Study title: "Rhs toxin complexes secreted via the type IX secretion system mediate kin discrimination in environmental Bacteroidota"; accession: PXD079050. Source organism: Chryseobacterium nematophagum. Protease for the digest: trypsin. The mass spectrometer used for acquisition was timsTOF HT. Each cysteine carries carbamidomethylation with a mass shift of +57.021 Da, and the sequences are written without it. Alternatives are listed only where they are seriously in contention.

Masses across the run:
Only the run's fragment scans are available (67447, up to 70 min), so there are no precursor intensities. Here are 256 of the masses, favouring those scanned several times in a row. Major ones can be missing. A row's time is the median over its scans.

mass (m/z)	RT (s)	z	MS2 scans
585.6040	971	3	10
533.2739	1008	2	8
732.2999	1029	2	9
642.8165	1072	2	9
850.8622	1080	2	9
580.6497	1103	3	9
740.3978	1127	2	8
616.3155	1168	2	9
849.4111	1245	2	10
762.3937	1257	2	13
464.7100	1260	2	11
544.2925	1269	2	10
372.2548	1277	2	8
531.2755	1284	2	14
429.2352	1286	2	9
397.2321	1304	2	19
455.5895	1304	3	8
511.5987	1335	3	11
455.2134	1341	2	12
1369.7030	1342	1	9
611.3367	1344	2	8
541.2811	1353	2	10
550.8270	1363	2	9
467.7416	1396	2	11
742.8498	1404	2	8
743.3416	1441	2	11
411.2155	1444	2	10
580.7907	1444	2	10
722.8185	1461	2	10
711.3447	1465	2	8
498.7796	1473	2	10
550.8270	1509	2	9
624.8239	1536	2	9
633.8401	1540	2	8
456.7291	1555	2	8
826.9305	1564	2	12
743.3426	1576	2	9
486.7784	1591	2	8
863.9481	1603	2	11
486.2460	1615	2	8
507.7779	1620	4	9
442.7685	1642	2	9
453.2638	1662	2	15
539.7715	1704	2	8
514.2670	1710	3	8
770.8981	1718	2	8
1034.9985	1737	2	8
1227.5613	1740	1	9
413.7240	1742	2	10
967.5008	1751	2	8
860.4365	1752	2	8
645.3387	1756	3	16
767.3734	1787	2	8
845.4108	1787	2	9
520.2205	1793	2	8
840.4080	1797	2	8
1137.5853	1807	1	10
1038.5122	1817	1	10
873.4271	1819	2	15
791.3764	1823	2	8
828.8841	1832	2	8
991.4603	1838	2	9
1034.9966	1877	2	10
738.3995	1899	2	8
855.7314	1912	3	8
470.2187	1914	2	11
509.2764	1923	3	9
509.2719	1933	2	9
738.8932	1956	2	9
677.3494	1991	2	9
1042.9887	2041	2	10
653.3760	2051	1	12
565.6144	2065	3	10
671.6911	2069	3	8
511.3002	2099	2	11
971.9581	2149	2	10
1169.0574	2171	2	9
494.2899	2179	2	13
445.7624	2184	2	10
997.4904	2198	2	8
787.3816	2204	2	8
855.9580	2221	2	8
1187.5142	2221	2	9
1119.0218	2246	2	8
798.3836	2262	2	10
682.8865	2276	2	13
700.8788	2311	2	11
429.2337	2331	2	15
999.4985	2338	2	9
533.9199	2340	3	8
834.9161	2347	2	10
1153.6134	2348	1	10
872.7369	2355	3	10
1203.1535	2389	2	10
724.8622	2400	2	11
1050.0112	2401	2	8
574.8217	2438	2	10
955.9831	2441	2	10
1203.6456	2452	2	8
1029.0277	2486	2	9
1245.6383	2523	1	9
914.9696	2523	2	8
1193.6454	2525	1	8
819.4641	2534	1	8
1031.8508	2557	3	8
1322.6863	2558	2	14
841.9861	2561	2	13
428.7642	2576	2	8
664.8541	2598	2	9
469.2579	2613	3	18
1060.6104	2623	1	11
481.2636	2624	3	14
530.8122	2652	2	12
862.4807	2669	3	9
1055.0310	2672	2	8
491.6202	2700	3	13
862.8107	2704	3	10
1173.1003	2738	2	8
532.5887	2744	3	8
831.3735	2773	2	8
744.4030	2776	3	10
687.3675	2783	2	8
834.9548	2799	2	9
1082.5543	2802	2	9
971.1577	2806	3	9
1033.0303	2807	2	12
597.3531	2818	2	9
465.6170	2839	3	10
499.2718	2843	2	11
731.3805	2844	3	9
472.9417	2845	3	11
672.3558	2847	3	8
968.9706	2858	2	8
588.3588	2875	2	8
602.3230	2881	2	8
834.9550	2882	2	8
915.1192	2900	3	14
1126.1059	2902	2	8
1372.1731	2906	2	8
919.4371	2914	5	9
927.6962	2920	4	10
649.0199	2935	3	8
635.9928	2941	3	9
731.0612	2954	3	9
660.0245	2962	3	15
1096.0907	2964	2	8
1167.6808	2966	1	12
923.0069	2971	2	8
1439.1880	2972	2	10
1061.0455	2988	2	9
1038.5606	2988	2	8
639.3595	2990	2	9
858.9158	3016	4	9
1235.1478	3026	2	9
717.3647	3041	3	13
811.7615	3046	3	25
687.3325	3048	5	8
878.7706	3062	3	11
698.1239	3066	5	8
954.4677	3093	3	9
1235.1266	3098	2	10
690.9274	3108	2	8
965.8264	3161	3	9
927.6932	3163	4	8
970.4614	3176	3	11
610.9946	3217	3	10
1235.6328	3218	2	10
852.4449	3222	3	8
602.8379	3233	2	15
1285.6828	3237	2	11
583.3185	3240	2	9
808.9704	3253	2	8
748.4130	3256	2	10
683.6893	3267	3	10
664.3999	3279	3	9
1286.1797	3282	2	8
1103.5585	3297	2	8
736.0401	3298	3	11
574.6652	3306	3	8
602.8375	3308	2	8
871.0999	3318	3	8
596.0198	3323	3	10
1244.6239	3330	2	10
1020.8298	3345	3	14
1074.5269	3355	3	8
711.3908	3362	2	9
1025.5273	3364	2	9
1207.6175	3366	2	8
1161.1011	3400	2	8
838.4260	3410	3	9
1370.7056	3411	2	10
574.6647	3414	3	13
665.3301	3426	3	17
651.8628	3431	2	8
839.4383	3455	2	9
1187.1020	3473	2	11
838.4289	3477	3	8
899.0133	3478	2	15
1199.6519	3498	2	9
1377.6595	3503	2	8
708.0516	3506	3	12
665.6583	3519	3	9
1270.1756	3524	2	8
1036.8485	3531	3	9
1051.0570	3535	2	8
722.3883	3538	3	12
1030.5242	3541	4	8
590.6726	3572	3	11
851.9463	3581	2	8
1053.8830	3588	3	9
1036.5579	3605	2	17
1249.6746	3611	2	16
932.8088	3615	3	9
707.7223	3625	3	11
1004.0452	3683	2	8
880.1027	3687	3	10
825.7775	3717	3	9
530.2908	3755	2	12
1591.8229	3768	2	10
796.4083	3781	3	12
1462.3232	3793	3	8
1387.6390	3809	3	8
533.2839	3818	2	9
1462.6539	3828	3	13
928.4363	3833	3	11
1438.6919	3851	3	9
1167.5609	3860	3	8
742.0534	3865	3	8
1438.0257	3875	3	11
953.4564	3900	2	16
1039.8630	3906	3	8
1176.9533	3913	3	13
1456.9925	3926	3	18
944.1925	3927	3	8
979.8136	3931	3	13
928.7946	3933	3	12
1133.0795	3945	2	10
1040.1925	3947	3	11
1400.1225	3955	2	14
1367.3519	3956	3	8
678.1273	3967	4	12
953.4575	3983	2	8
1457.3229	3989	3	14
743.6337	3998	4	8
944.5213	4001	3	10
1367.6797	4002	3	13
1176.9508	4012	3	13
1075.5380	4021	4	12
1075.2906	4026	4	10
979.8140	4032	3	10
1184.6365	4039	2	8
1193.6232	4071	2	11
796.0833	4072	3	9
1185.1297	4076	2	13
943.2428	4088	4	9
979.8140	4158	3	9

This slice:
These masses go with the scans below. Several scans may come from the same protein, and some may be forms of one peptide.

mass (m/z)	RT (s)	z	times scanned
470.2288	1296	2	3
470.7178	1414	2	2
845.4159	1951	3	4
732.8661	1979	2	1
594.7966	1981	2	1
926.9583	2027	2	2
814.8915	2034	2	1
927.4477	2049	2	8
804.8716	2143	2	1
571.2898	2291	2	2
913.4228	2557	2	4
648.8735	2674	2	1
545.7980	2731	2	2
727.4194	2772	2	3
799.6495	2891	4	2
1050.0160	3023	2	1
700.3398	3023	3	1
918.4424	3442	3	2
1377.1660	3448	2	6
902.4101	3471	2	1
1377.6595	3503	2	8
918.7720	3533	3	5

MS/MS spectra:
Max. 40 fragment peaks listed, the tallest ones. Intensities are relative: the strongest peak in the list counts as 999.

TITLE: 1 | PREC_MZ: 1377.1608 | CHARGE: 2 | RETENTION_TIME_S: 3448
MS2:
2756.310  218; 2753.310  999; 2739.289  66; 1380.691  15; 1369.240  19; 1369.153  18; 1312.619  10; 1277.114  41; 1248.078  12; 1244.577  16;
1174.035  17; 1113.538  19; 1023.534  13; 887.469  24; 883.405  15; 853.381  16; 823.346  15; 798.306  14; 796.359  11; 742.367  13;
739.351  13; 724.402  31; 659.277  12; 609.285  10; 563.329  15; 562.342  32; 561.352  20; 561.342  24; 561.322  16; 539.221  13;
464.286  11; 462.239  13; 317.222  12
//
First choice: LSYFNNGSGVEVLEENNYYPFGLK, 90%
Source protein: RHS repeat-associated core domain-containing protein (D1632_15395, A0A3M7L9P9)
Peaks accounted for: y3+ at 317.222 | y4+ at 464.286 | y5+ at 561.342 | y6+ at 724.402 | y7+ at 887.469 | y10+ at 1244.577 | y22++ at 1277.114 | b6+ at 739.351 | b7+ at 796.359 | b8+ at 883.405 | b13+ at 1380.691 | y20-NH3++ at 1113.538 | p+ at 2753.310

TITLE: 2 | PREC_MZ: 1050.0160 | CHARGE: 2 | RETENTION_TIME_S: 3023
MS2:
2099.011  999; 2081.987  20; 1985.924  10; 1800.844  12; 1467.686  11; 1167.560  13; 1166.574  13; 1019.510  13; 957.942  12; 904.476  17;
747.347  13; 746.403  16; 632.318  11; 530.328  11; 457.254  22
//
First choice: IANWFDSVFDSASESKAPK, 90%
Source protein: RHS repeat-associated core domain-containing protein (D1632_15395, A0A3M7L9P9)
Peaks accounted for: y5+ at 530.328 | y7+ at 746.403 | y9+ at 904.476 | y10+ at 1019.510 | y11+ at 1166.574 | y14+ at 1467.686 | y16+ at 1800.844 | y17++ at 957.942 | y18+ at 1985.924 | b5+ at 632.318 | b6+ at 747.347 | p+ at 2099.011

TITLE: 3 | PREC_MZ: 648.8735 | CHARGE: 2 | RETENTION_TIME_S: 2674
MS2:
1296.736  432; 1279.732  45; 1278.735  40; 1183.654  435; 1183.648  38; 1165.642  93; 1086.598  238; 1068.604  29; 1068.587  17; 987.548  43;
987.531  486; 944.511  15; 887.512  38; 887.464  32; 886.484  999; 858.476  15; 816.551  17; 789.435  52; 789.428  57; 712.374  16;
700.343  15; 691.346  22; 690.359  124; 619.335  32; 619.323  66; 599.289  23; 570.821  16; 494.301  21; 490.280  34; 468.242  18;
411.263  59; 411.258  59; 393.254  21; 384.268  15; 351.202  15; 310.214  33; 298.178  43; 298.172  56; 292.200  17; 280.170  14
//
First choice: IPVTPVAEAMIR, 99%
Source protein: RHS repeat-associated core domain-containing protein (D1632_15395, A0A3M7L9P9)
Peaks accounted for: y4+ at 490.280 | y5+ at 619.323 | y6+ at 690.359 | y7+ at 789.428 | y8+ at 886.484 | y9+ at 987.531 | y10+ at 1086.598 | y11+ at 1183.648 | b3+ at 310.214 | b4+ at 411.258 | y10-H2O+ at 1068.587 | y11-H2O+ at 1165.642 | b3-H2O+ at 292.200 | b4-H2O+ at 393.254 | p+ at 1296.736 | PVT internal at 298.178 | PVAEA internal at 468.242 | PVAEAM internal at 599.289

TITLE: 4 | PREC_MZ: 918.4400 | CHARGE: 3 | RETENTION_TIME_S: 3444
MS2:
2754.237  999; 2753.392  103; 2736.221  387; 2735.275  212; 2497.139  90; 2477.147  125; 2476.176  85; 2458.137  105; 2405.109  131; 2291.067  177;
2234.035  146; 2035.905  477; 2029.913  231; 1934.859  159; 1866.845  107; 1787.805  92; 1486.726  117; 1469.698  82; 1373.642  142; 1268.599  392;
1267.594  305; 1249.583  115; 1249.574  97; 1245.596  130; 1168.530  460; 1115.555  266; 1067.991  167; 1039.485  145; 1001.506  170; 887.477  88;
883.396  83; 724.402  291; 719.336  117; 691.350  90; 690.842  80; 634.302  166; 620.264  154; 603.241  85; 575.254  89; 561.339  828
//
The same neutral mass as scan 1, in a different charge state and at about the same time. The peaks in common include scan 1's b8+, y5+, y6+ and y7+.
First choice: LSYFNNGSGVEVLEENNYYPFGLK, 90%
Source protein: RHS repeat-associated core domain-containing protein (D1632_15395, A0A3M7L9P9)
Peaks accounted for: y5+ at 561.339 | y6+ at 724.402 | y7+ at 887.477 | y8+ at 1001.506 | y9+ at 1115.555 | y11+ at 1373.642 | y12+ at 1486.726 | b8+ at 883.396 | b10+ at 1039.485 | b11+ at 1168.530 | b12+ at 1267.594 | b17+ at 1866.845 | b18+ at 2029.913 | y12-NH3+ at 1469.698 | y22-NH3++ at 1268.599 | b12-H2O+ at 1249.583
Likely interfering peptide: YDANGVVTFDTQDTGFVHSSYGM[+15.9949]VK [z=3] - b6+ at 620.264 | b7+ at 719.336 | y17+ at 1934.859 | y18+ at 2035.905 | y20+ at 2234.035 | y21+ at 2291.067 | y22+ at 2405.109

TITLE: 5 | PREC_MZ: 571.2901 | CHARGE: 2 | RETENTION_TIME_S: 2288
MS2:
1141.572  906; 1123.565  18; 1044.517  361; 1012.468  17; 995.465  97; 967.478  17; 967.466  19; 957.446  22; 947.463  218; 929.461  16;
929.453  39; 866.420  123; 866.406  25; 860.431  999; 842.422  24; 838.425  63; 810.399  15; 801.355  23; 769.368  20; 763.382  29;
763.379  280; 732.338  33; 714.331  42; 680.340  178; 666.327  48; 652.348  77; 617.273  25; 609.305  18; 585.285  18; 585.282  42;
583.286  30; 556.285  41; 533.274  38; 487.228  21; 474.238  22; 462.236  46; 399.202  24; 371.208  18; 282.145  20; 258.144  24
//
First choice: PPSPPGFWEK, 99%
Source protein: RHS repeat-associated core domain-containing protein (D1632_15395, A0A3M7L9P9)
Peaks accounted for: y3+ at 462.236 | y4+ at 609.305 | y5+ at 666.327 | y6+ at 763.379 | y7+ at 860.431 | y8+ at 947.463 | y8++ at 474.238 | y9+ at 1044.517 | b3+ at 282.145 | b6+ at 533.274 | b7+ at 680.340 | b8+ at 866.420 | b9+ at 995.465 | y2-H2O+ at 258.144 | y7-H2O+ at 842.422 | y8-H2O+ at 929.453 | a7+ at 652.348 | a8+ at 838.425 | a9+ at 967.466 | p+ at 1141.572 | PPGF internal at 399.202 | PSPPGF internal at 583.286 | PPGFW internal at 585.285 | PGFWE internal at 617.273 | PPGFWE internal at 714.331

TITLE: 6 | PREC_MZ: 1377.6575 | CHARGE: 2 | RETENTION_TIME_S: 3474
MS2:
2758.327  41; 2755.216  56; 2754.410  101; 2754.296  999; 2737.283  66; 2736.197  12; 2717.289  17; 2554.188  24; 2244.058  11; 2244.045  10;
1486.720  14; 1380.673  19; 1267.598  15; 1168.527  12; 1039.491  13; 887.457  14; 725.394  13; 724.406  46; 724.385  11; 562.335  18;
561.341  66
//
First choice: LSYFNNGSGVEVLEENN[+0.9840]YYPFGLK, 30%; or LSYFNNGSGVEVLEENNYYPFGLK isolated at M+1, 30%; or LSYFNNGSGVEVLEEN[+0.9840]NYYPFGLK, 25%
Source protein: RHS repeat-associated core domain-containing protein (D1632_15395, A0A3M7L9P9)
Peaks accounted for, taking the likeliest candidate: y5+ at 561.341 | y6+ at 724.406 | y7+ at 887.457 | y20+ at 2244.045 | y22+ at 2554.188 | b10+ at 1039.491 | b11+ at 1168.527 | b12+ at 1267.598 | b13+ at 1380.673 | p+ at 2754.296

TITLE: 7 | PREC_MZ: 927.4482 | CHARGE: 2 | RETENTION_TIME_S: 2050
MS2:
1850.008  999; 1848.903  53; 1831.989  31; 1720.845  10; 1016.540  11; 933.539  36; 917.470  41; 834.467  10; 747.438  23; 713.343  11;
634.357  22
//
First choice: no confident match

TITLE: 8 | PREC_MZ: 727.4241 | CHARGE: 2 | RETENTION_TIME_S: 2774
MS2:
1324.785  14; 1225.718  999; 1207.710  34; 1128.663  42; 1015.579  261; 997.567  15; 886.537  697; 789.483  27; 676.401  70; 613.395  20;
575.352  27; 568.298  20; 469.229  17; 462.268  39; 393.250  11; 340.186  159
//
First choice: EVPIEPITITVSR, 99%
Source protein: RHS repeat-associated core domain-containing protein (D1632_15395, A0A3M7L9P9)
Peaks accounted for: y4+ at 462.268 | y5+ at 575.352 | y6+ at 676.401 | y7+ at 789.483 | y8+ at 886.537 | y9+ at 1015.579 | y10+ at 1128.663 | y11+ at 1225.718 | y12+ at 1324.785 | b5+ at 568.298 | y9-H2O+ at 997.567 | y11-H2O+ at 1207.710 | PIE internal at 340.186

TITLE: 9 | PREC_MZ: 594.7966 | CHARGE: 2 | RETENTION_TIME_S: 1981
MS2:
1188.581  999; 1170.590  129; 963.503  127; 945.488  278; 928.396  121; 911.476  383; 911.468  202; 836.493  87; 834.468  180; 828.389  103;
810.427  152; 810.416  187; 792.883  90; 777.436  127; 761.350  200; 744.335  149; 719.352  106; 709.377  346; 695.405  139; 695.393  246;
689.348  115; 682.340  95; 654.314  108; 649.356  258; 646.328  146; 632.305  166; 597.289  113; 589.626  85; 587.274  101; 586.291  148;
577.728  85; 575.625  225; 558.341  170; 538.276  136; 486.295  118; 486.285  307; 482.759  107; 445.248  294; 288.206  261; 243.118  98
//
First choice: NYTDHLGNVR, 99%
Source protein: RHS repeat-associated core domain-containing protein (D1632_15395, A0A3M7L9P9)
Peaks accounted for: y4+ at 445.248 | y5+ at 558.341 | y6+ at 695.393 | y7+ at 810.427 | y8+ at 911.468 | b6+ at 744.335 | p+ at 1188.581

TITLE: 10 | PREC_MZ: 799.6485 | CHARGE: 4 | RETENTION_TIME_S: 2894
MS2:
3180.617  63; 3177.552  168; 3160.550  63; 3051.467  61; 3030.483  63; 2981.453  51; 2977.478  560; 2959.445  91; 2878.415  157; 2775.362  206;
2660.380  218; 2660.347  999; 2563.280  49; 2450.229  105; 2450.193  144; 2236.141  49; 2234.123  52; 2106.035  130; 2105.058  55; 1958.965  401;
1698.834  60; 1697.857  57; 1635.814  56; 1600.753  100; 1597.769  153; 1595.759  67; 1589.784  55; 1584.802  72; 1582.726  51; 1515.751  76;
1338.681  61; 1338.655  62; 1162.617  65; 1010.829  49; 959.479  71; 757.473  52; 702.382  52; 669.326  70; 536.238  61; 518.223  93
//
First choice: FATTDPLSEKFPYNSTYAFQ[+0.9840]ENKLGLGR, 80%
Source protein: RHS repeat-associated core domain-containing protein (D1632_15395, A0A3M7L9P9), if the peptide is right
Peaks accounted for: y7+ at 757.473 | y10+ at 1162.617 | y14+ at 1584.802 | y17+ at 1958.965 | y18+ at 2106.035 | y19+ at 2234.123 | y21+ at 2450.193 | y22+ at 2563.280 | y23+ at 2660.347 | y24+ at 2775.362 | y25+++ at 959.479 | y26+ at 2977.478 | b5+ at 536.238 | b15+ at 1698.834 | y26-H2O+ at 2959.445 | y27-H2O+ at 3030.483 | y27-H2O++ at 1515.751 | b5-H2O+ at 518.223 | PLSEKF internal at 702.382

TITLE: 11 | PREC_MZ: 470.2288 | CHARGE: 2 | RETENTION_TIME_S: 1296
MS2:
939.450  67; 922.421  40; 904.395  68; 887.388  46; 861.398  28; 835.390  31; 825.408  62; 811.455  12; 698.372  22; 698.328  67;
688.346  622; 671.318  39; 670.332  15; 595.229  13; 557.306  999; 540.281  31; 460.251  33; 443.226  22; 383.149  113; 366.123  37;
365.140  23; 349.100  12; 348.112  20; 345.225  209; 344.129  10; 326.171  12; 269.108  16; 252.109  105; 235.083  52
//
First choice: NHMPDIGR, 99%
Source protein: RHS repeat-associated core domain-containing protein (D1632_15395, A0A3M7L9P9)
Peaks accounted for: y3+ at 345.225 | y4+ at 460.251 | y5+ at 557.306 | y6+ at 688.346 | y7+ at 825.408 | b2+ at 252.109 | b3+ at 383.149 | b5+ at 595.229 | y4-NH3+ at 443.226 | y5-NH3+ at 540.281 | y6-H2O+ at 670.332 | y6-NH3+ at 671.318 | b2-NH3+ at 235.083 | b3-H2O+ at 365.140 | b3-NH3+ at 366.123 | p+ at 939.450 | HM internal at 269.108 | PDI internal at 326.171 | MPD internal at 344.129

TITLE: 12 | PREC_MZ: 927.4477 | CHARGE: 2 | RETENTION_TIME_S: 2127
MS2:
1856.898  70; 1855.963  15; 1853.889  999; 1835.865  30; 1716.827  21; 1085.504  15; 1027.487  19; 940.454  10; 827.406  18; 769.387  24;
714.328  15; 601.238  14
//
First choice: HQ[+0.9840]GYNILSGNPAYQYK, 60%; or HQGYN[+0.9840]ILSGNPAYQYK, 30%
Source protein: RHS repeat-associated core domain-containing protein (D1632_15395, A0A3M7L9P9)
Peaks accounted for, taking the likeliest candidate: y6+ at 769.387 | y8+ at 940.454 | y9+ at 1027.487 | y15+ at 1716.827 | b5+ at 601.238 | b6+ at 714.328 | b7+ at 827.406 | b10+ at 1085.504 | p+ at 1853.889

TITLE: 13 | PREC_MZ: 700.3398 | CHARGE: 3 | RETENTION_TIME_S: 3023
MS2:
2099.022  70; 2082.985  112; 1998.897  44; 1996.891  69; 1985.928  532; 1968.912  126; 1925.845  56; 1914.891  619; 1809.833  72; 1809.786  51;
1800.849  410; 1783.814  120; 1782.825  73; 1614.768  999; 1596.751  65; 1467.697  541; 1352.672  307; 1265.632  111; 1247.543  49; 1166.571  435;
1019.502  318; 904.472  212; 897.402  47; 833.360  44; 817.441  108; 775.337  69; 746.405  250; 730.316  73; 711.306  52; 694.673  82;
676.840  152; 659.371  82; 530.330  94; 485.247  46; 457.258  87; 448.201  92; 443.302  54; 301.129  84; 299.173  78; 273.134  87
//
Same neutral mass as scan 2, in a different charge state and at about the same time. Recurring here: that scan's y5+, y7+, y9+, y10+, y11+, y14+, y16+ and y18+.
First choice: IANWFDSVFDSASESKAPK, 99%
Source protein: RHS repeat-associated core domain-containing protein (D1632_15395, A0A3M7L9P9)
Peaks accounted for: y4+ at 443.302 | y5+ at 530.330 | y6+ at 659.371 | y7+ at 746.405 | y8+ at 817.441 | y9+ at 904.472 | y10+ at 1019.502 | y11+ at 1166.571 | y12+ at 1265.632 | y13+ at 1352.672 | y13++ at 676.840 | y14+ at 1467.697 | y15+ at 1614.768 | y16+ at 1800.849 | y17+ at 1914.891 | y18+ at 1985.928 | b3+ at 299.173 | b4+ at 485.247 | y15-H2O+ at 1596.751 | y16-H2O+ at 1782.825 | y16-NH3+ at 1783.814 | y18-NH3+ at 1968.912 | b6-NH3+ at 730.316 | a4+ at 457.258 | p-NH3+++ at 694.673 | p+ at 2099.022 | NW-CO internal at 273.134 | NW internal at 301.129 | NWF internal at 448.201

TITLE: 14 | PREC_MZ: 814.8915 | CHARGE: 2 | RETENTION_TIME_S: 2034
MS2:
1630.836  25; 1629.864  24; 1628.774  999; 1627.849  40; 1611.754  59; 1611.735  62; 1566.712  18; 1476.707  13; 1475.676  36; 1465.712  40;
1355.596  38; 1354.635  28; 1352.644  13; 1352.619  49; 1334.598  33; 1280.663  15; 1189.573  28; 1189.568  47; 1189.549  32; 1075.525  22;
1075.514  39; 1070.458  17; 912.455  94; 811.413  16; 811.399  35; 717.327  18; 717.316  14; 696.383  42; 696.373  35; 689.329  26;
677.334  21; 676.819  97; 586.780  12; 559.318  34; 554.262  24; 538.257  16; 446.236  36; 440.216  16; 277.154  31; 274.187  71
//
First choice: YIYNYTDHLGN[+0.9840]VR, 98%
Source protein: RHS repeat-associated core domain-containing protein (D1632_15395, A0A3M7L9P9)
Peaks accounted for: y2+ at 274.187 | y4+ at 446.236 | y5+ at 559.318 | y6+ at 696.383 | y7+ at 811.399 | y8+ at 912.455 | y9+ at 1075.514 | y9++ at 538.257 | y10+ at 1189.568 | y11+ at 1352.619 | y11++ at 676.819 | y12+ at 1465.712 | b2+ at 277.154 | b3+ at 440.216 | b4+ at 554.262 | b5+ at 717.327 | b8+ at 1070.458 | b11+ at 1355.596 | y10-NH3++ at 586.780 | y11-H2O+ at 1334.598 | a5+ at 689.329 | p+ at 1628.774

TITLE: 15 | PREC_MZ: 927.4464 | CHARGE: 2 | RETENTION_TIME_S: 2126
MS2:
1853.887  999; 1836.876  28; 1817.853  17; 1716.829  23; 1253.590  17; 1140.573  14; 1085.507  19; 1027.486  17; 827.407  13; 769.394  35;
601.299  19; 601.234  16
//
First choice: HQ[+0.9840]GYNILSGNPAYQYK, 60%; or HQGYN[+0.9840]ILSGNPAYQYK, 30%
Source protein: RHS repeat-associated core domain-containing protein (D1632_15395, A0A3M7L9P9)
Peaks accounted for, taking the likeliest candidate: y4+ at 601.299 | y6+ at 769.394 | y9+ at 1027.486 | y10+ at 1140.573 | y15+ at 1716.829 | b5+ at 601.234 | b7+ at 827.407 | b10+ at 1085.507 | b12+ at 1253.590 | p+ at 1853.887

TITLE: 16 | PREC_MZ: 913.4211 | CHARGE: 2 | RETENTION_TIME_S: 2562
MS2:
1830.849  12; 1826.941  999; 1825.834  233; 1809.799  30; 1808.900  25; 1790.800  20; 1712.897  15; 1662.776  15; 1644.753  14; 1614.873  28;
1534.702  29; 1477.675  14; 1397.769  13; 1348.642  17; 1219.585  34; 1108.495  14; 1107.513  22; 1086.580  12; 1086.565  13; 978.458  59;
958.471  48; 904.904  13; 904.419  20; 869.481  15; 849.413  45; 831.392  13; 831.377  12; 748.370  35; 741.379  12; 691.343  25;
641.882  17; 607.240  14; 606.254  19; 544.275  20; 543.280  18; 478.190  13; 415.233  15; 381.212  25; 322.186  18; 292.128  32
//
First choice: YQGQ[+0.9840]ELQETGFYSFK, 98%
Source protein: RHS repeat-associated core domain-containing protein (D1632_15395, A0A3M7L9P9)
Peaks accounted for: y3+ at 381.212 | y4+ at 544.275 | y5+ at 691.343 | y6+ at 748.370 | y7+ at 849.413 | y8+ at 978.458 | y10+ at 1219.585 | y11+ at 1348.642 | y12+ at 1477.675 | y13+ at 1534.702 | y14+ at 1662.776 | b2+ at 292.128 | b4+ at 478.190 | b5+ at 607.240 | y7-H2O+ at 831.392 | y14-H2O+ at 1644.753 | p-H2O++ at 904.419 | p-NH3++ at 904.904 | p+ at 1825.834

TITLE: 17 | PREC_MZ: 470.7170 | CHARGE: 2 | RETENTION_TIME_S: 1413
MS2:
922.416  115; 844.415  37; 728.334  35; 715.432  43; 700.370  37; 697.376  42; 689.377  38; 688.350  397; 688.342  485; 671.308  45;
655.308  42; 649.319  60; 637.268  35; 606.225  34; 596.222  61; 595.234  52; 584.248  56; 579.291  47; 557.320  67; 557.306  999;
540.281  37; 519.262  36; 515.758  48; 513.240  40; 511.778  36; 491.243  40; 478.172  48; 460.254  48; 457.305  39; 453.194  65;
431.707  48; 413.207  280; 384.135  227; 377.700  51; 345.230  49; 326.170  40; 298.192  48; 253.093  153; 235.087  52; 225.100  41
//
Against scan 11, this peptide measures about 0.98 Da heavier. Shared peaks include that scan's y3+, y4+, y5+ and y6+. Shifted by that mass: scan 11's b2+ to 253.093, b3+ to 384.135.
First choice: N[+0.9840]HMPDIGR, 99%
Source protein: RHS repeat-associated core domain-containing protein (D1632_15395, A0A3M7L9P9)
Peaks accounted for: y3+ at 345.230 | y4+ at 460.254 | y5+ at 557.306 | y6+ at 688.342 | y7++ at 413.207 | b2+ at 253.093 | b3+ at 384.135 | b5+ at 596.222 | y5-NH3+ at 540.281 | b2-H2O+ at 235.087 | a2+ at 225.100 | PDI internal at 326.170

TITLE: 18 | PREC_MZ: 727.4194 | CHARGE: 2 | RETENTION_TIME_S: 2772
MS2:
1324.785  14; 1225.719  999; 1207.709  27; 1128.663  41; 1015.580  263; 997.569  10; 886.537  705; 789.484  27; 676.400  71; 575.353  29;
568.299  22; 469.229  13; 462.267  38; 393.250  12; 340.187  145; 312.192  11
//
The same precursor as scan 8 and at about the same time. Shared peaks include scan 8's y5+, y6+, y7+, y8+, y9+, y10+, y11+ and y12+.
First choice: EVPIEPITITVSR, 99%
Source protein: RHS repeat-associated core domain-containing protein (D1632_15395, A0A3M7L9P9)
Peaks accounted for: y4+ at 462.267 | y5+ at 575.353 | y6+ at 676.400 | y7+ at 789.484 | y8+ at 886.537 | y9+ at 1015.580 | y10+ at 1128.663 | y11+ at 1225.719 | y12+ at 1324.785 | b5+ at 568.299 | y9-H2O+ at 997.569 | y11-H2O+ at 1207.709 | PIT internal at 312.192 | PIE internal at 340.187

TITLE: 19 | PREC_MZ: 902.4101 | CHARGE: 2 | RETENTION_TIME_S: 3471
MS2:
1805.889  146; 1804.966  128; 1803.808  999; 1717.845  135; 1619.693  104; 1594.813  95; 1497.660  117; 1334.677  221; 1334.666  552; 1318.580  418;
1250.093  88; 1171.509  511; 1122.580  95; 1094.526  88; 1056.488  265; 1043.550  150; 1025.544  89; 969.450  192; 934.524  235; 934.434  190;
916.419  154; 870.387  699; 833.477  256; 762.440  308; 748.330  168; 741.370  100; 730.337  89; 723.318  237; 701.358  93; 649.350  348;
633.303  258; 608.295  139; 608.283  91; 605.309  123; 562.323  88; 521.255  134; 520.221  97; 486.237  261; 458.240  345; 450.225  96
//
First choice: IAN[+0.9840]WFDSVFDSASESK, 95%
Source protein: RHS repeat-associated core domain-containing protein (D1632_15395, A0A3M7L9P9)
Peaks accounted for: y4+ at 450.225 | y5+ at 521.255 | y6+ at 608.283 | y7+ at 723.318 | y8+ at 870.387 | y9+ at 969.450 | y10+ at 1056.488 | y11+ at 1171.509 | y12+ at 1318.580 | y14+ at 1619.693 | b4+ at 486.237 | b5+ at 633.303 | b6+ at 748.330 | b8+ at 934.434 | b8-H2O+ at 916.419 | a4+ at 458.240 | a5+ at 605.309 | p+ at 1803.808 | AN[+0.9840]WF internal at 520.221

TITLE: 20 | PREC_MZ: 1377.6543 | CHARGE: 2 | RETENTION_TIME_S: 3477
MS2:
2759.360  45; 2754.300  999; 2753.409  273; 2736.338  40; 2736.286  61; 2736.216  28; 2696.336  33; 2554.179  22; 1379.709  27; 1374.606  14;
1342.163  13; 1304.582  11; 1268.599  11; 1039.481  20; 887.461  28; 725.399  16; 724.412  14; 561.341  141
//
First choice: LSYFNNGSGVEVLEENN[+0.9840]YYPFGLK, 45%; or LSYFNNGSGVEVLEEN[+0.9840]NYYPFGLK, 35%; or LSYFNN[+0.9840]GSGVEVLEENNYYPFGLK, 5%
Source protein: RHS repeat-associated core domain-containing protein (D1632_15395, A0A3M7L9P9)
Peaks accounted for, taking the likeliest candidate: y5+ at 561.341 | y6+ at 724.412 | y7+ at 887.461 | y11+ at 1374.606 | y22+ at 2554.179 | b10+ at 1039.481 | y22-H2O++ at 1268.599 | p+ at 2754.300

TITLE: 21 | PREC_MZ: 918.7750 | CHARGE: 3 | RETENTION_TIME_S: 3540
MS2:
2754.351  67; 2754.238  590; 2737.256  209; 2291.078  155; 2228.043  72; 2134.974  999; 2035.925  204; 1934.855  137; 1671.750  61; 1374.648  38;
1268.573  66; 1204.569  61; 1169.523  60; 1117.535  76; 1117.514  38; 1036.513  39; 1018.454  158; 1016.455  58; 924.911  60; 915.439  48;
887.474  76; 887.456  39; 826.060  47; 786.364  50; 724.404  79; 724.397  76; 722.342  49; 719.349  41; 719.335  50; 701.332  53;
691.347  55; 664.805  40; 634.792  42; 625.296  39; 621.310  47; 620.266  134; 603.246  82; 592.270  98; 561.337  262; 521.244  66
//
Relative to scan 1, the neutral mass is about 1.00 Da heavier. Recurring here: scan 1's y5+, y6+ and y7+.
First choice: LSYFNN[+0.9840]GSGVEVLEENNYYPFGLK, 80%
Source protein: RHS repeat-associated core domain-containing protein (D1632_15395, A0A3M7L9P9), if the peptide is right
Peaks accounted for: y5+ at 561.337 | y6+ at 724.404 | y7+ at 887.474 | b5+ at 625.296 | b11+ at 1169.523 | b12+ at 1268.573

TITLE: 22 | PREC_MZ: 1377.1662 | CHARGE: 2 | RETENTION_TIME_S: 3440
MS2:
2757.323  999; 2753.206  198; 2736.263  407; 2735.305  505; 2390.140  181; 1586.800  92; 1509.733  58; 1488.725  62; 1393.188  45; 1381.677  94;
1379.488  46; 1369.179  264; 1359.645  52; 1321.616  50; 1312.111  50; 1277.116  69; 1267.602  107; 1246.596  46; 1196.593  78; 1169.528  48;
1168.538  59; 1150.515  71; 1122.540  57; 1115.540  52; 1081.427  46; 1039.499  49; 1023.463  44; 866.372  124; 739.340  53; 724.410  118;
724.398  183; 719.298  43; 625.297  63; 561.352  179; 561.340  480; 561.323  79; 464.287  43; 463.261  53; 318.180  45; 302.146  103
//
Same precursor as scan 1 and at about the same time. The peaks in common include that scan's b6+, y4+, y5+, y6+ and y22++.
First choice: LSYFNNGSGVEVLEENNYYPFGLK, 99%
Source protein: RHS repeat-associated core domain-containing protein (D1632_15395, A0A3M7L9P9)
Peaks accounted for: y4+ at 464.287 | y5+ at 561.340 | y6+ at 724.398 | y9+ at 1115.540 | y21+ at 2390.140 | y22++ at 1277.116 | b5+ at 625.297 | b6+ at 739.340 | b10+ at 1039.499 | b11+ at 1168.538 | b12+ at 1267.602 | b14+ at 1509.733 | y23-NH3++ at 1312.111 | b8-NH3+ at 866.372 | b11-H2O+ at 1150.515 | FGL internal at 318.180

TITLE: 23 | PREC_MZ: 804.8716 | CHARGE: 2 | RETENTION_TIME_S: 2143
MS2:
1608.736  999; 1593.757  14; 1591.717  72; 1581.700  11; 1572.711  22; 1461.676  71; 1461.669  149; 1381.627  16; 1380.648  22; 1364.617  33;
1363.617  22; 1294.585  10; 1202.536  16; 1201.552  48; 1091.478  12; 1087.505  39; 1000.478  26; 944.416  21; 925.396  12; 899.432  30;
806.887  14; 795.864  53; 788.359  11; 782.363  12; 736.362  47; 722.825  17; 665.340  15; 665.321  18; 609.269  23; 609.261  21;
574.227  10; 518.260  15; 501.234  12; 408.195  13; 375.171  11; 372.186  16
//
First choice: FPYNSTYAFQENK, 99%
Source protein: RHS repeat-associated core domain-containing protein (D1632_15395, A0A3M7L9P9)
Peaks accounted for: y4+ at 518.260 | y5+ at 665.321 | y6+ at 736.362 | y7+ at 899.432 | y8+ at 1000.478 | y9+ at 1087.505 | y10+ at 1201.552 | y11+ at 1364.617 | y12+ at 1461.669 | b3+ at 408.195 | b5+ at 609.269 | b8+ at 944.416 | b9+ at 1091.478 | y3-H2O+ at 372.186 | y4-NH3+ at 501.234 | y12-NH3++ at 722.825 | b10-NH3+ at 1202.536 | p-H2O++ at 795.864 | p+ at 1608.736 | PYN internal at 375.171

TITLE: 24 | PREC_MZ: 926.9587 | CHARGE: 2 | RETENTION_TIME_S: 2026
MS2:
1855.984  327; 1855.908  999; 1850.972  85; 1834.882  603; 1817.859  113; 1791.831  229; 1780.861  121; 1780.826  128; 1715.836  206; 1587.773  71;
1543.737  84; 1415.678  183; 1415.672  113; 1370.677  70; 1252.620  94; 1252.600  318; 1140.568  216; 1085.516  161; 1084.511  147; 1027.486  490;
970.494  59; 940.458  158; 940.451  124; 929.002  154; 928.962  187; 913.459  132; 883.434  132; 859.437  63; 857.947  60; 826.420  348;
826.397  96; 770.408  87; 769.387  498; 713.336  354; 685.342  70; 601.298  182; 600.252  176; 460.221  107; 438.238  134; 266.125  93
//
First choice: HQGYNILSGNPAYQYK, 99%
Source protein: RHS repeat-associated core domain-containing protein (D1632_15395, A0A3M7L9P9)
Peaks accounted for: y3+ at 438.238 | y4+ at 601.298 | y6+ at 769.387 | y7+ at 883.434 | y8+ at 940.451 | y9+ at 1027.486 | y10+ at 1140.568 | y14+ at 1587.773 | y15+ at 1715.836 | b2+ at 266.125 | b5+ at 600.252 | b6+ at 713.336 | b7+ at 826.420 | b8+ at 913.459 | b10+ at 1084.511 | b12+ at 1252.600 | b13+ at 1415.672 | b14+ at 1543.737 | a6+ at 685.342 | PAYQ internal at 460.221 | b10+ M+1 at 1085.516

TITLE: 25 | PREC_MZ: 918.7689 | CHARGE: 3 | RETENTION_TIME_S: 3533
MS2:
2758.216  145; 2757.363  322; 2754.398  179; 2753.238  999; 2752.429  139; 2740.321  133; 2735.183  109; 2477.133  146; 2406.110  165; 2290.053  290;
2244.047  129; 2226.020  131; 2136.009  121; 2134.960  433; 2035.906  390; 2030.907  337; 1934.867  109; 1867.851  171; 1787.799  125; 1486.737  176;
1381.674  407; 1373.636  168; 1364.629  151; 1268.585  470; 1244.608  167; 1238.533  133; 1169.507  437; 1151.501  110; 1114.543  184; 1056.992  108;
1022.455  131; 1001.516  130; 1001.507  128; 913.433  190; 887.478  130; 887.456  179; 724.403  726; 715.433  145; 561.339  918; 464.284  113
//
Against scan 22, the neutral mass is about 0.97 Da heavier. Shared peaks include scan 22's y4+, y5+ and y6+. Moved by the same mass: scan 22's b11+ to 1169.507, b12+ to 1268.585.
First choice: LSYFNN[+0.9840]GSGVEVLEENNYYPFGLK, 65%; or LSYFN[+0.9840]NGSGVEVLEENNYYPFGLK, 15%
Source protein: RHS repeat-associated core domain-containing protein (D1632_15395, A0A3M7L9P9), if the peptide is right
Peaks accounted for, taking the likeliest candidate: y4+ at 464.284 | y5+ at 561.339 | y6+ at 724.403 | y7+ at 887.456 | y8+ at 1001.507 | y10+ at 1244.608 | y11+ at 1373.636 | y12+ at 1486.737 | y20+ at 2244.047 | b11+ at 1169.507 | b12+ at 1268.585 | b13+ at 1381.674 | b17+ at 1867.851 | b18+ at 2030.907 | y19-NH3++ at 1056.992 | y20-H2O+ at 2226.020 | b10-H2O+ at 1022.455 | b11-H2O+ at 1151.501 | b13-NH3+ at 1364.629 | b22-H2O+ at 2477.133

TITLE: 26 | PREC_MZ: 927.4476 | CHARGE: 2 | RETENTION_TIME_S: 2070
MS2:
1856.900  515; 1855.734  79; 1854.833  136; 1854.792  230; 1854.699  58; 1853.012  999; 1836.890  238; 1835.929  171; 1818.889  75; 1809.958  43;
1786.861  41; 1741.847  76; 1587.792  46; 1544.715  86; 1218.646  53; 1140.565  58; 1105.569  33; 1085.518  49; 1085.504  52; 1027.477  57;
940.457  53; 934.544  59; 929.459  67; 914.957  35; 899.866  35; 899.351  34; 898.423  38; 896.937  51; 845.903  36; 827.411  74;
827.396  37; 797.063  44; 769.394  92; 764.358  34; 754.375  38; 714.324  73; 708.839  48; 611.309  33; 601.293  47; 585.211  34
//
Against scan 24, the neutral mass is about 0.98 Da heavier. Recurring here: scan 24's y4+, y6+, y8+, y9+, y10+ and y14+. Shifted by that mass: that scan's b6+ to 714.324, b7+ to 827.411, b10+ to 1085.504, b14+ to 1544.715.
First choice: HQ[+0.9840]GYNILSGNPAYQYK, 95%
Source protein: RHS repeat-associated core domain-containing protein (D1632_15395, A0A3M7L9P9)
Peaks accounted for: y4+ at 601.293 | y6+ at 769.394 | y8+ at 940.457 | y9+ at 1027.477 | y10+ at 1140.565 | y14+ at 1587.792 | b6+ at 714.324 | b7+ at 827.411 | b10+ at 1085.504 | b13++ at 708.839 | b14+ at 1544.715 | b14-NH3++ at 764.358

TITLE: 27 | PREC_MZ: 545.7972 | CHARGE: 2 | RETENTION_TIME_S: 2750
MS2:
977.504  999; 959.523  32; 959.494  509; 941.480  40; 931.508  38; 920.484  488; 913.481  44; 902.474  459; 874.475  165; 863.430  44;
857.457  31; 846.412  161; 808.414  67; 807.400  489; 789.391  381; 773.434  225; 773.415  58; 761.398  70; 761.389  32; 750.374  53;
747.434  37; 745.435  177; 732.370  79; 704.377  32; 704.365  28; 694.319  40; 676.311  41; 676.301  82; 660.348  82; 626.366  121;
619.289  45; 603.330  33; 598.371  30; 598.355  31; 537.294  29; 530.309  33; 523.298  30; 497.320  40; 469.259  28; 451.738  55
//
First choice: LGLGREFEGL, 99%
Source protein: RHS repeat-associated core domain-containing protein (D1632_15395, A0A3M7L9P9)
Peaks accounted for: y6+ at 750.374 | y7+ at 807.400 | y8+ at 920.484 | y9+ at 977.504 | b5+ at 497.320 | b6+ at 626.366 | b7+ at 773.434 | b8+ at 902.474 | b8++ at 451.738 | b9+ at 959.494 | y6-H2O+ at 732.370 | y7-H2O+ at 789.391 | b9-H2O+ at 941.480 | a6+ at 598.371 | a7+ at 745.435 | a8+ at 874.475

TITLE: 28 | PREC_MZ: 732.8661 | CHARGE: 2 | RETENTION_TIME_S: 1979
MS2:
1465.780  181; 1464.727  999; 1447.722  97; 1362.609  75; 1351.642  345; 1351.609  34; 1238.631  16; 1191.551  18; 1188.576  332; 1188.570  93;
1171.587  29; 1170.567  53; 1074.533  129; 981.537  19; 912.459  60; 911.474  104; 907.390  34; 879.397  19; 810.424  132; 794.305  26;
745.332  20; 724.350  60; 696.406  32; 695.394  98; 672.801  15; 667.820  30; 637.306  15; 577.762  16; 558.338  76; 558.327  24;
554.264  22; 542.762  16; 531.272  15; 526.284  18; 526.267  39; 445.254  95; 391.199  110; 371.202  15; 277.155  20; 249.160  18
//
Against scan 9, this peptide measures about 276.14 Da heavier. Recurring here: scan 9's y4+, y5+, y6+, y7+ and y8+.
First choice: IYNYTDHLGNVR, 99%
Source protein: RHS repeat-associated core domain-containing protein (D1632_15395, A0A3M7L9P9)
Peaks accounted for: y4+ at 445.254 | y5+ at 558.338 | y6+ at 695.394 | y7+ at 810.424 | y8+ at 911.474 | y9+ at 1074.533 | y10+ at 1188.576 | y11+ at 1351.642 | b2+ at 277.155 | b3+ at 391.199 | b4+ at 554.264 | b7+ at 907.390 | b10+ at 1191.551 | y3-NH3+ at 371.202 | y10-H2O+ at 1170.567 | y11-NH3++ at 667.820 | b5-H2O+ at 637.306 | a2+ at 249.160 | a4+ at 526.267 | a7+ at 879.397 | p-NH3++ at 724.350 | p+ at 1464.727

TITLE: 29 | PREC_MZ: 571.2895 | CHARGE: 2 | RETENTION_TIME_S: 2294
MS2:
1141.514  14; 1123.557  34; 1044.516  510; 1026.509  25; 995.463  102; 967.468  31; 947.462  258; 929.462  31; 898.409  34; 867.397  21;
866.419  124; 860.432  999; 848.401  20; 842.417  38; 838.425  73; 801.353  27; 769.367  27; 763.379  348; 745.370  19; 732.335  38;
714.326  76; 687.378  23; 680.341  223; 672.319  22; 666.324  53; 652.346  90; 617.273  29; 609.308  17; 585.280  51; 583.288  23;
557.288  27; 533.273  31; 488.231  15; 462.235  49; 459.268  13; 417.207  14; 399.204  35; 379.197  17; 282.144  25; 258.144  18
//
Same precursor as scan 5 and at about the same time. The peaks in common include scan 5's b9+, y3+, y4+, y5+, y6+, y7+, y8+ and y9+.
First choice: PPSPPGFWEK, 99%
Source protein: RHS repeat-associated core domain-containing protein (D1632_15395, A0A3M7L9P9)
Peaks accounted for: y3+ at 462.235 | y4+ at 609.308 | y5+ at 666.324 | y6+ at 763.379 | y7+ at 860.432 | y8+ at 947.462 | y9+ at 1044.516 | b3+ at 282.144 | b4+ at 379.197 | b6+ at 533.273 | b7+ at 680.341 | b8+ at 866.419 | b9+ at 995.463 | y2-H2O+ at 258.144 | y6-H2O+ at 745.370 | y7-H2O+ at 842.417 | y9-H2O+ at 1026.509 | a7+ at 652.346 | a8+ at 838.425 | a9+ at 967.468 | PPGF internal at 399.204 | PGFW internal at 488.231 | PSPPGF internal at 583.288 | PPGFW internal at 585.280 | PGFWE internal at 617.273 | PPGFWE internal at 714.326

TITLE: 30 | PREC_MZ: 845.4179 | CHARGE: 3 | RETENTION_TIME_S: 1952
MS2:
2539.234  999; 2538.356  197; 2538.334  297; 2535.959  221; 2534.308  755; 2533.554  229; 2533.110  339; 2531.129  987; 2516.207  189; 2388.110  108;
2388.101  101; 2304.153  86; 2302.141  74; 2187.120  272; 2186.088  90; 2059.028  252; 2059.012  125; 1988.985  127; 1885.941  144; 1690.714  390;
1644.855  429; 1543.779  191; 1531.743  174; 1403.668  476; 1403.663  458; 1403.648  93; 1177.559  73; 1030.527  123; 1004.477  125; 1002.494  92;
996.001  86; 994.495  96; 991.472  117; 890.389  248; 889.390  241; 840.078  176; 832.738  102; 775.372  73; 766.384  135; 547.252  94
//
First choice: TMDKAVEN[+0.9840]IKPESVVENTNETGK, 98%
Source protein: RHS repeat-associated core domain-containing protein (D1632_15395, A0A3M7L9P9)
Peaks accounted for: y9+ at 991.472 | y11+ at 1177.559 | y13+ at 1403.663 | y14+ at 1531.743 | y14++ at 766.384 | y15+ at 1644.855 | y18++ at 994.495 | y19+ at 2059.012 | y20+ at 2187.120 | y21+ at 2302.141 | b5+ at 547.252 | b7+ at 775.372 | b8+ at 890.389 | b14+ at 1543.779 | b17+ at 1885.941 | b22+ at 2388.110

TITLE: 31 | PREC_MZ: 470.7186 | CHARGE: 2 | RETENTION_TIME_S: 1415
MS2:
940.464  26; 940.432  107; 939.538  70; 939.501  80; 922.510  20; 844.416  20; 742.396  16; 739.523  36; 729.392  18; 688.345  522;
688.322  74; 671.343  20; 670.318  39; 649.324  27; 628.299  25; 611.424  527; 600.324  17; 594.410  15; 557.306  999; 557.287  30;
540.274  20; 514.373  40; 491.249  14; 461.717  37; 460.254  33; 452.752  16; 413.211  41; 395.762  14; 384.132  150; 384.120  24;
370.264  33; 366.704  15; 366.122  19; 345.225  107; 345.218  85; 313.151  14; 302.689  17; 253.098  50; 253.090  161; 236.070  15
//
The same precursor as scan 17 and at about the same time. Recurring here: scan 17's b2+, b3+, y3+, y4+, y5+, y6+ and y7++.
First choice: N[+0.9840]HMPDIGR, 99%
Source protein: RHS repeat-associated core domain-containing protein (D1632_15395, A0A3M7L9P9)
Peaks accounted for: y3+ at 345.225 | y4+ at 460.254 | y5+ at 557.306 | y6+ at 688.345 | y7++ at 413.211 | b2+ at 253.090 | b3+ at 384.132 | y5-NH3+ at 540.274 | b2-NH3+ at 236.070 | b3-H2O+ at 366.122 | p-H2O++ at 461.717 | p+ at 940.432

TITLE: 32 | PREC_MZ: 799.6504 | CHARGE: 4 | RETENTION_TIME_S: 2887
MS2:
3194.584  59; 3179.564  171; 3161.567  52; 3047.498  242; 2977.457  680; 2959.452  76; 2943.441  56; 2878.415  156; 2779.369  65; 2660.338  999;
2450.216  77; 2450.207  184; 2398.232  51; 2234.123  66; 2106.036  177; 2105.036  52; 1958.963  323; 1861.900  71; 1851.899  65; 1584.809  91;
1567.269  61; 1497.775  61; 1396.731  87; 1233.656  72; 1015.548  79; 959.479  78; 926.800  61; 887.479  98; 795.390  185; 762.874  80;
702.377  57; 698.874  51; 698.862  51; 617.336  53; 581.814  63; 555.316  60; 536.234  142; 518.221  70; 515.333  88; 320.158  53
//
First choice: FATTDPLSEKFPYNSTYAFQ[+0.9840]ENKLGLGR, 55%; or FATTDPLSEKFPYNSTYAFQEN[+0.9840]KLGLGR, 40%
Source protein: RHS repeat-associated core domain-containing protein (D1632_15395, A0A3M7L9P9)
Peaks accounted for, taking the likeliest candidate: y5+ at 515.333 | y9+ at 1015.548 | y10++ at 581.814 | y11+ at 1233.656 | y11++ at 617.336 | y12+ at 1396.731 | y12++ at 698.862 | y13+ at 1497.775 | y14+ at 1584.809 | y16+ at 1861.900 | y17+ at 1958.963 | y18+ at 2106.036 | y19+ at 2234.123 | y21+ at 2450.207 | y23+ at 2660.338 | y25+++ at 959.479 | y26+ at 2977.457 | b3+ at 320.158 | b5+ at 536.234 | y26-H2O+ at 2959.452 | b5-H2O+ at 518.221 | p-NH3++++ at 795.390 | PLSEK internal at 555.316

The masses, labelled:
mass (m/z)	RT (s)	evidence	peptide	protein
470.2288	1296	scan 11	NHMPDIGR	RHS repeat-associated core domain-containing protein (A0A3M7L9P9)
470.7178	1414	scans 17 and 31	N[+0.9840]HMPDIGR	RHS repeat-associated core domain-containing protein (A0A3M7L9P9)
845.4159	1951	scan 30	TMDKAVEN[+0.9840]IKPESVVENTNETGK	RHS repeat-associated core domain-containing protein (A0A3M7L9P9)
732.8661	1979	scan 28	IYNYTDHLGNVR	RHS repeat-associated core domain-containing protein (A0A3M7L9P9)
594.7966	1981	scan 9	NYTDHLGNVR	RHS repeat-associated core domain-containing protein (A0A3M7L9P9)
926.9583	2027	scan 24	HQGYNILSGNPAYQYK	RHS repeat-associated core domain-containing protein (A0A3M7L9P9)
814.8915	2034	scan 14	YIYNYTDHLGN[+0.9840]VR	RHS repeat-associated core domain-containing protein (A0A3M7L9P9)
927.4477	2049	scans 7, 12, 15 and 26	HQ[+0.9840]GYNILSGNPAYQYK	RHS repeat-associated core domain-containing protein (A0A3M7L9P9)
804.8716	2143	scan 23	FPYNSTYAFQENK	RHS repeat-associated core domain-containing protein (A0A3M7L9P9)
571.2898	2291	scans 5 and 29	PPSPPGFWEK	RHS repeat-associated core domain-containing protein (A0A3M7L9P9)
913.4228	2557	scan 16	YQGQ[+0.9840]ELQETGFYSFK	RHS repeat-associated core domain-containing protein (A0A3M7L9P9)
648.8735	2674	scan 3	IPVTPVAEAMIR	RHS repeat-associated core domain-containing protein (A0A3M7L9P9)
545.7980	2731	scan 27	LGLGREFEGL	RHS repeat-associated core domain-containing protein (A0A3M7L9P9)
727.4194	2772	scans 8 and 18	EVPIEPITITVSR	RHS repeat-associated core domain-containing protein (A0A3M7L9P9)
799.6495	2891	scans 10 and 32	FATTDPLSEKFPYNSTYAFQ[+0.9840]ENKLGLGR (uncertain)	RHS repeat-associated core domain-containing protein (A0A3M7L9P9), if the peptide is right
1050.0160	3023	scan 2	IANWFDSVFDSASESKAPK	RHS repeat-associated core domain-containing protein (A0A3M7L9P9)
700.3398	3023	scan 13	IANWFDSVFDSASESKAPK	RHS repeat-associated core domain-containing protein (A0A3M7L9P9)
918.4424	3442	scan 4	LSYFNNGSGVEVLEENNYYPFGLK	RHS repeat-associated core domain-containing protein (A0A3M7L9P9)
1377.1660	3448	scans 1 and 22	LSYFNNGSGVEVLEENNYYPFGLK	RHS repeat-associated core domain-containing protein (A0A3M7L9P9)
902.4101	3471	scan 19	IAN[+0.9840]WFDSVFDSASESK	RHS repeat-associated core domain-containing protein (A0A3M7L9P9)
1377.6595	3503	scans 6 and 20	LSYFNNGSGVEVLEENN[+0.9840]YYPFGLK (site uncertain)	RHS repeat-associated core domain-containing protein (A0A3M7L9P9)
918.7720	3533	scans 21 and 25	LSYFNN[+0.9840]GSGVEVLEENNYYPFGLK (uncertain)	RHS repeat-associated core domain-containing protein (A0A3M7L9P9), if the peptide is right

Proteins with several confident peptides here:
- Scans 1, 2, 3, 4, 5, 6, 8, 9, 11, 12, 13, 14, 15, 16, 17, 18, 19, 20, 22, 23, 24, 26, 27, 28, 29, 30, 31 and 32: 16 peptides of RHS repeat-associated core domain-containing protein (D1632_15395, A0A3M7L9P9). These scans cover residues 797-864, 867-907, 922-946 and 949-1000 of its 1097 residues. Scans 10, 21 and 25 may belong here too.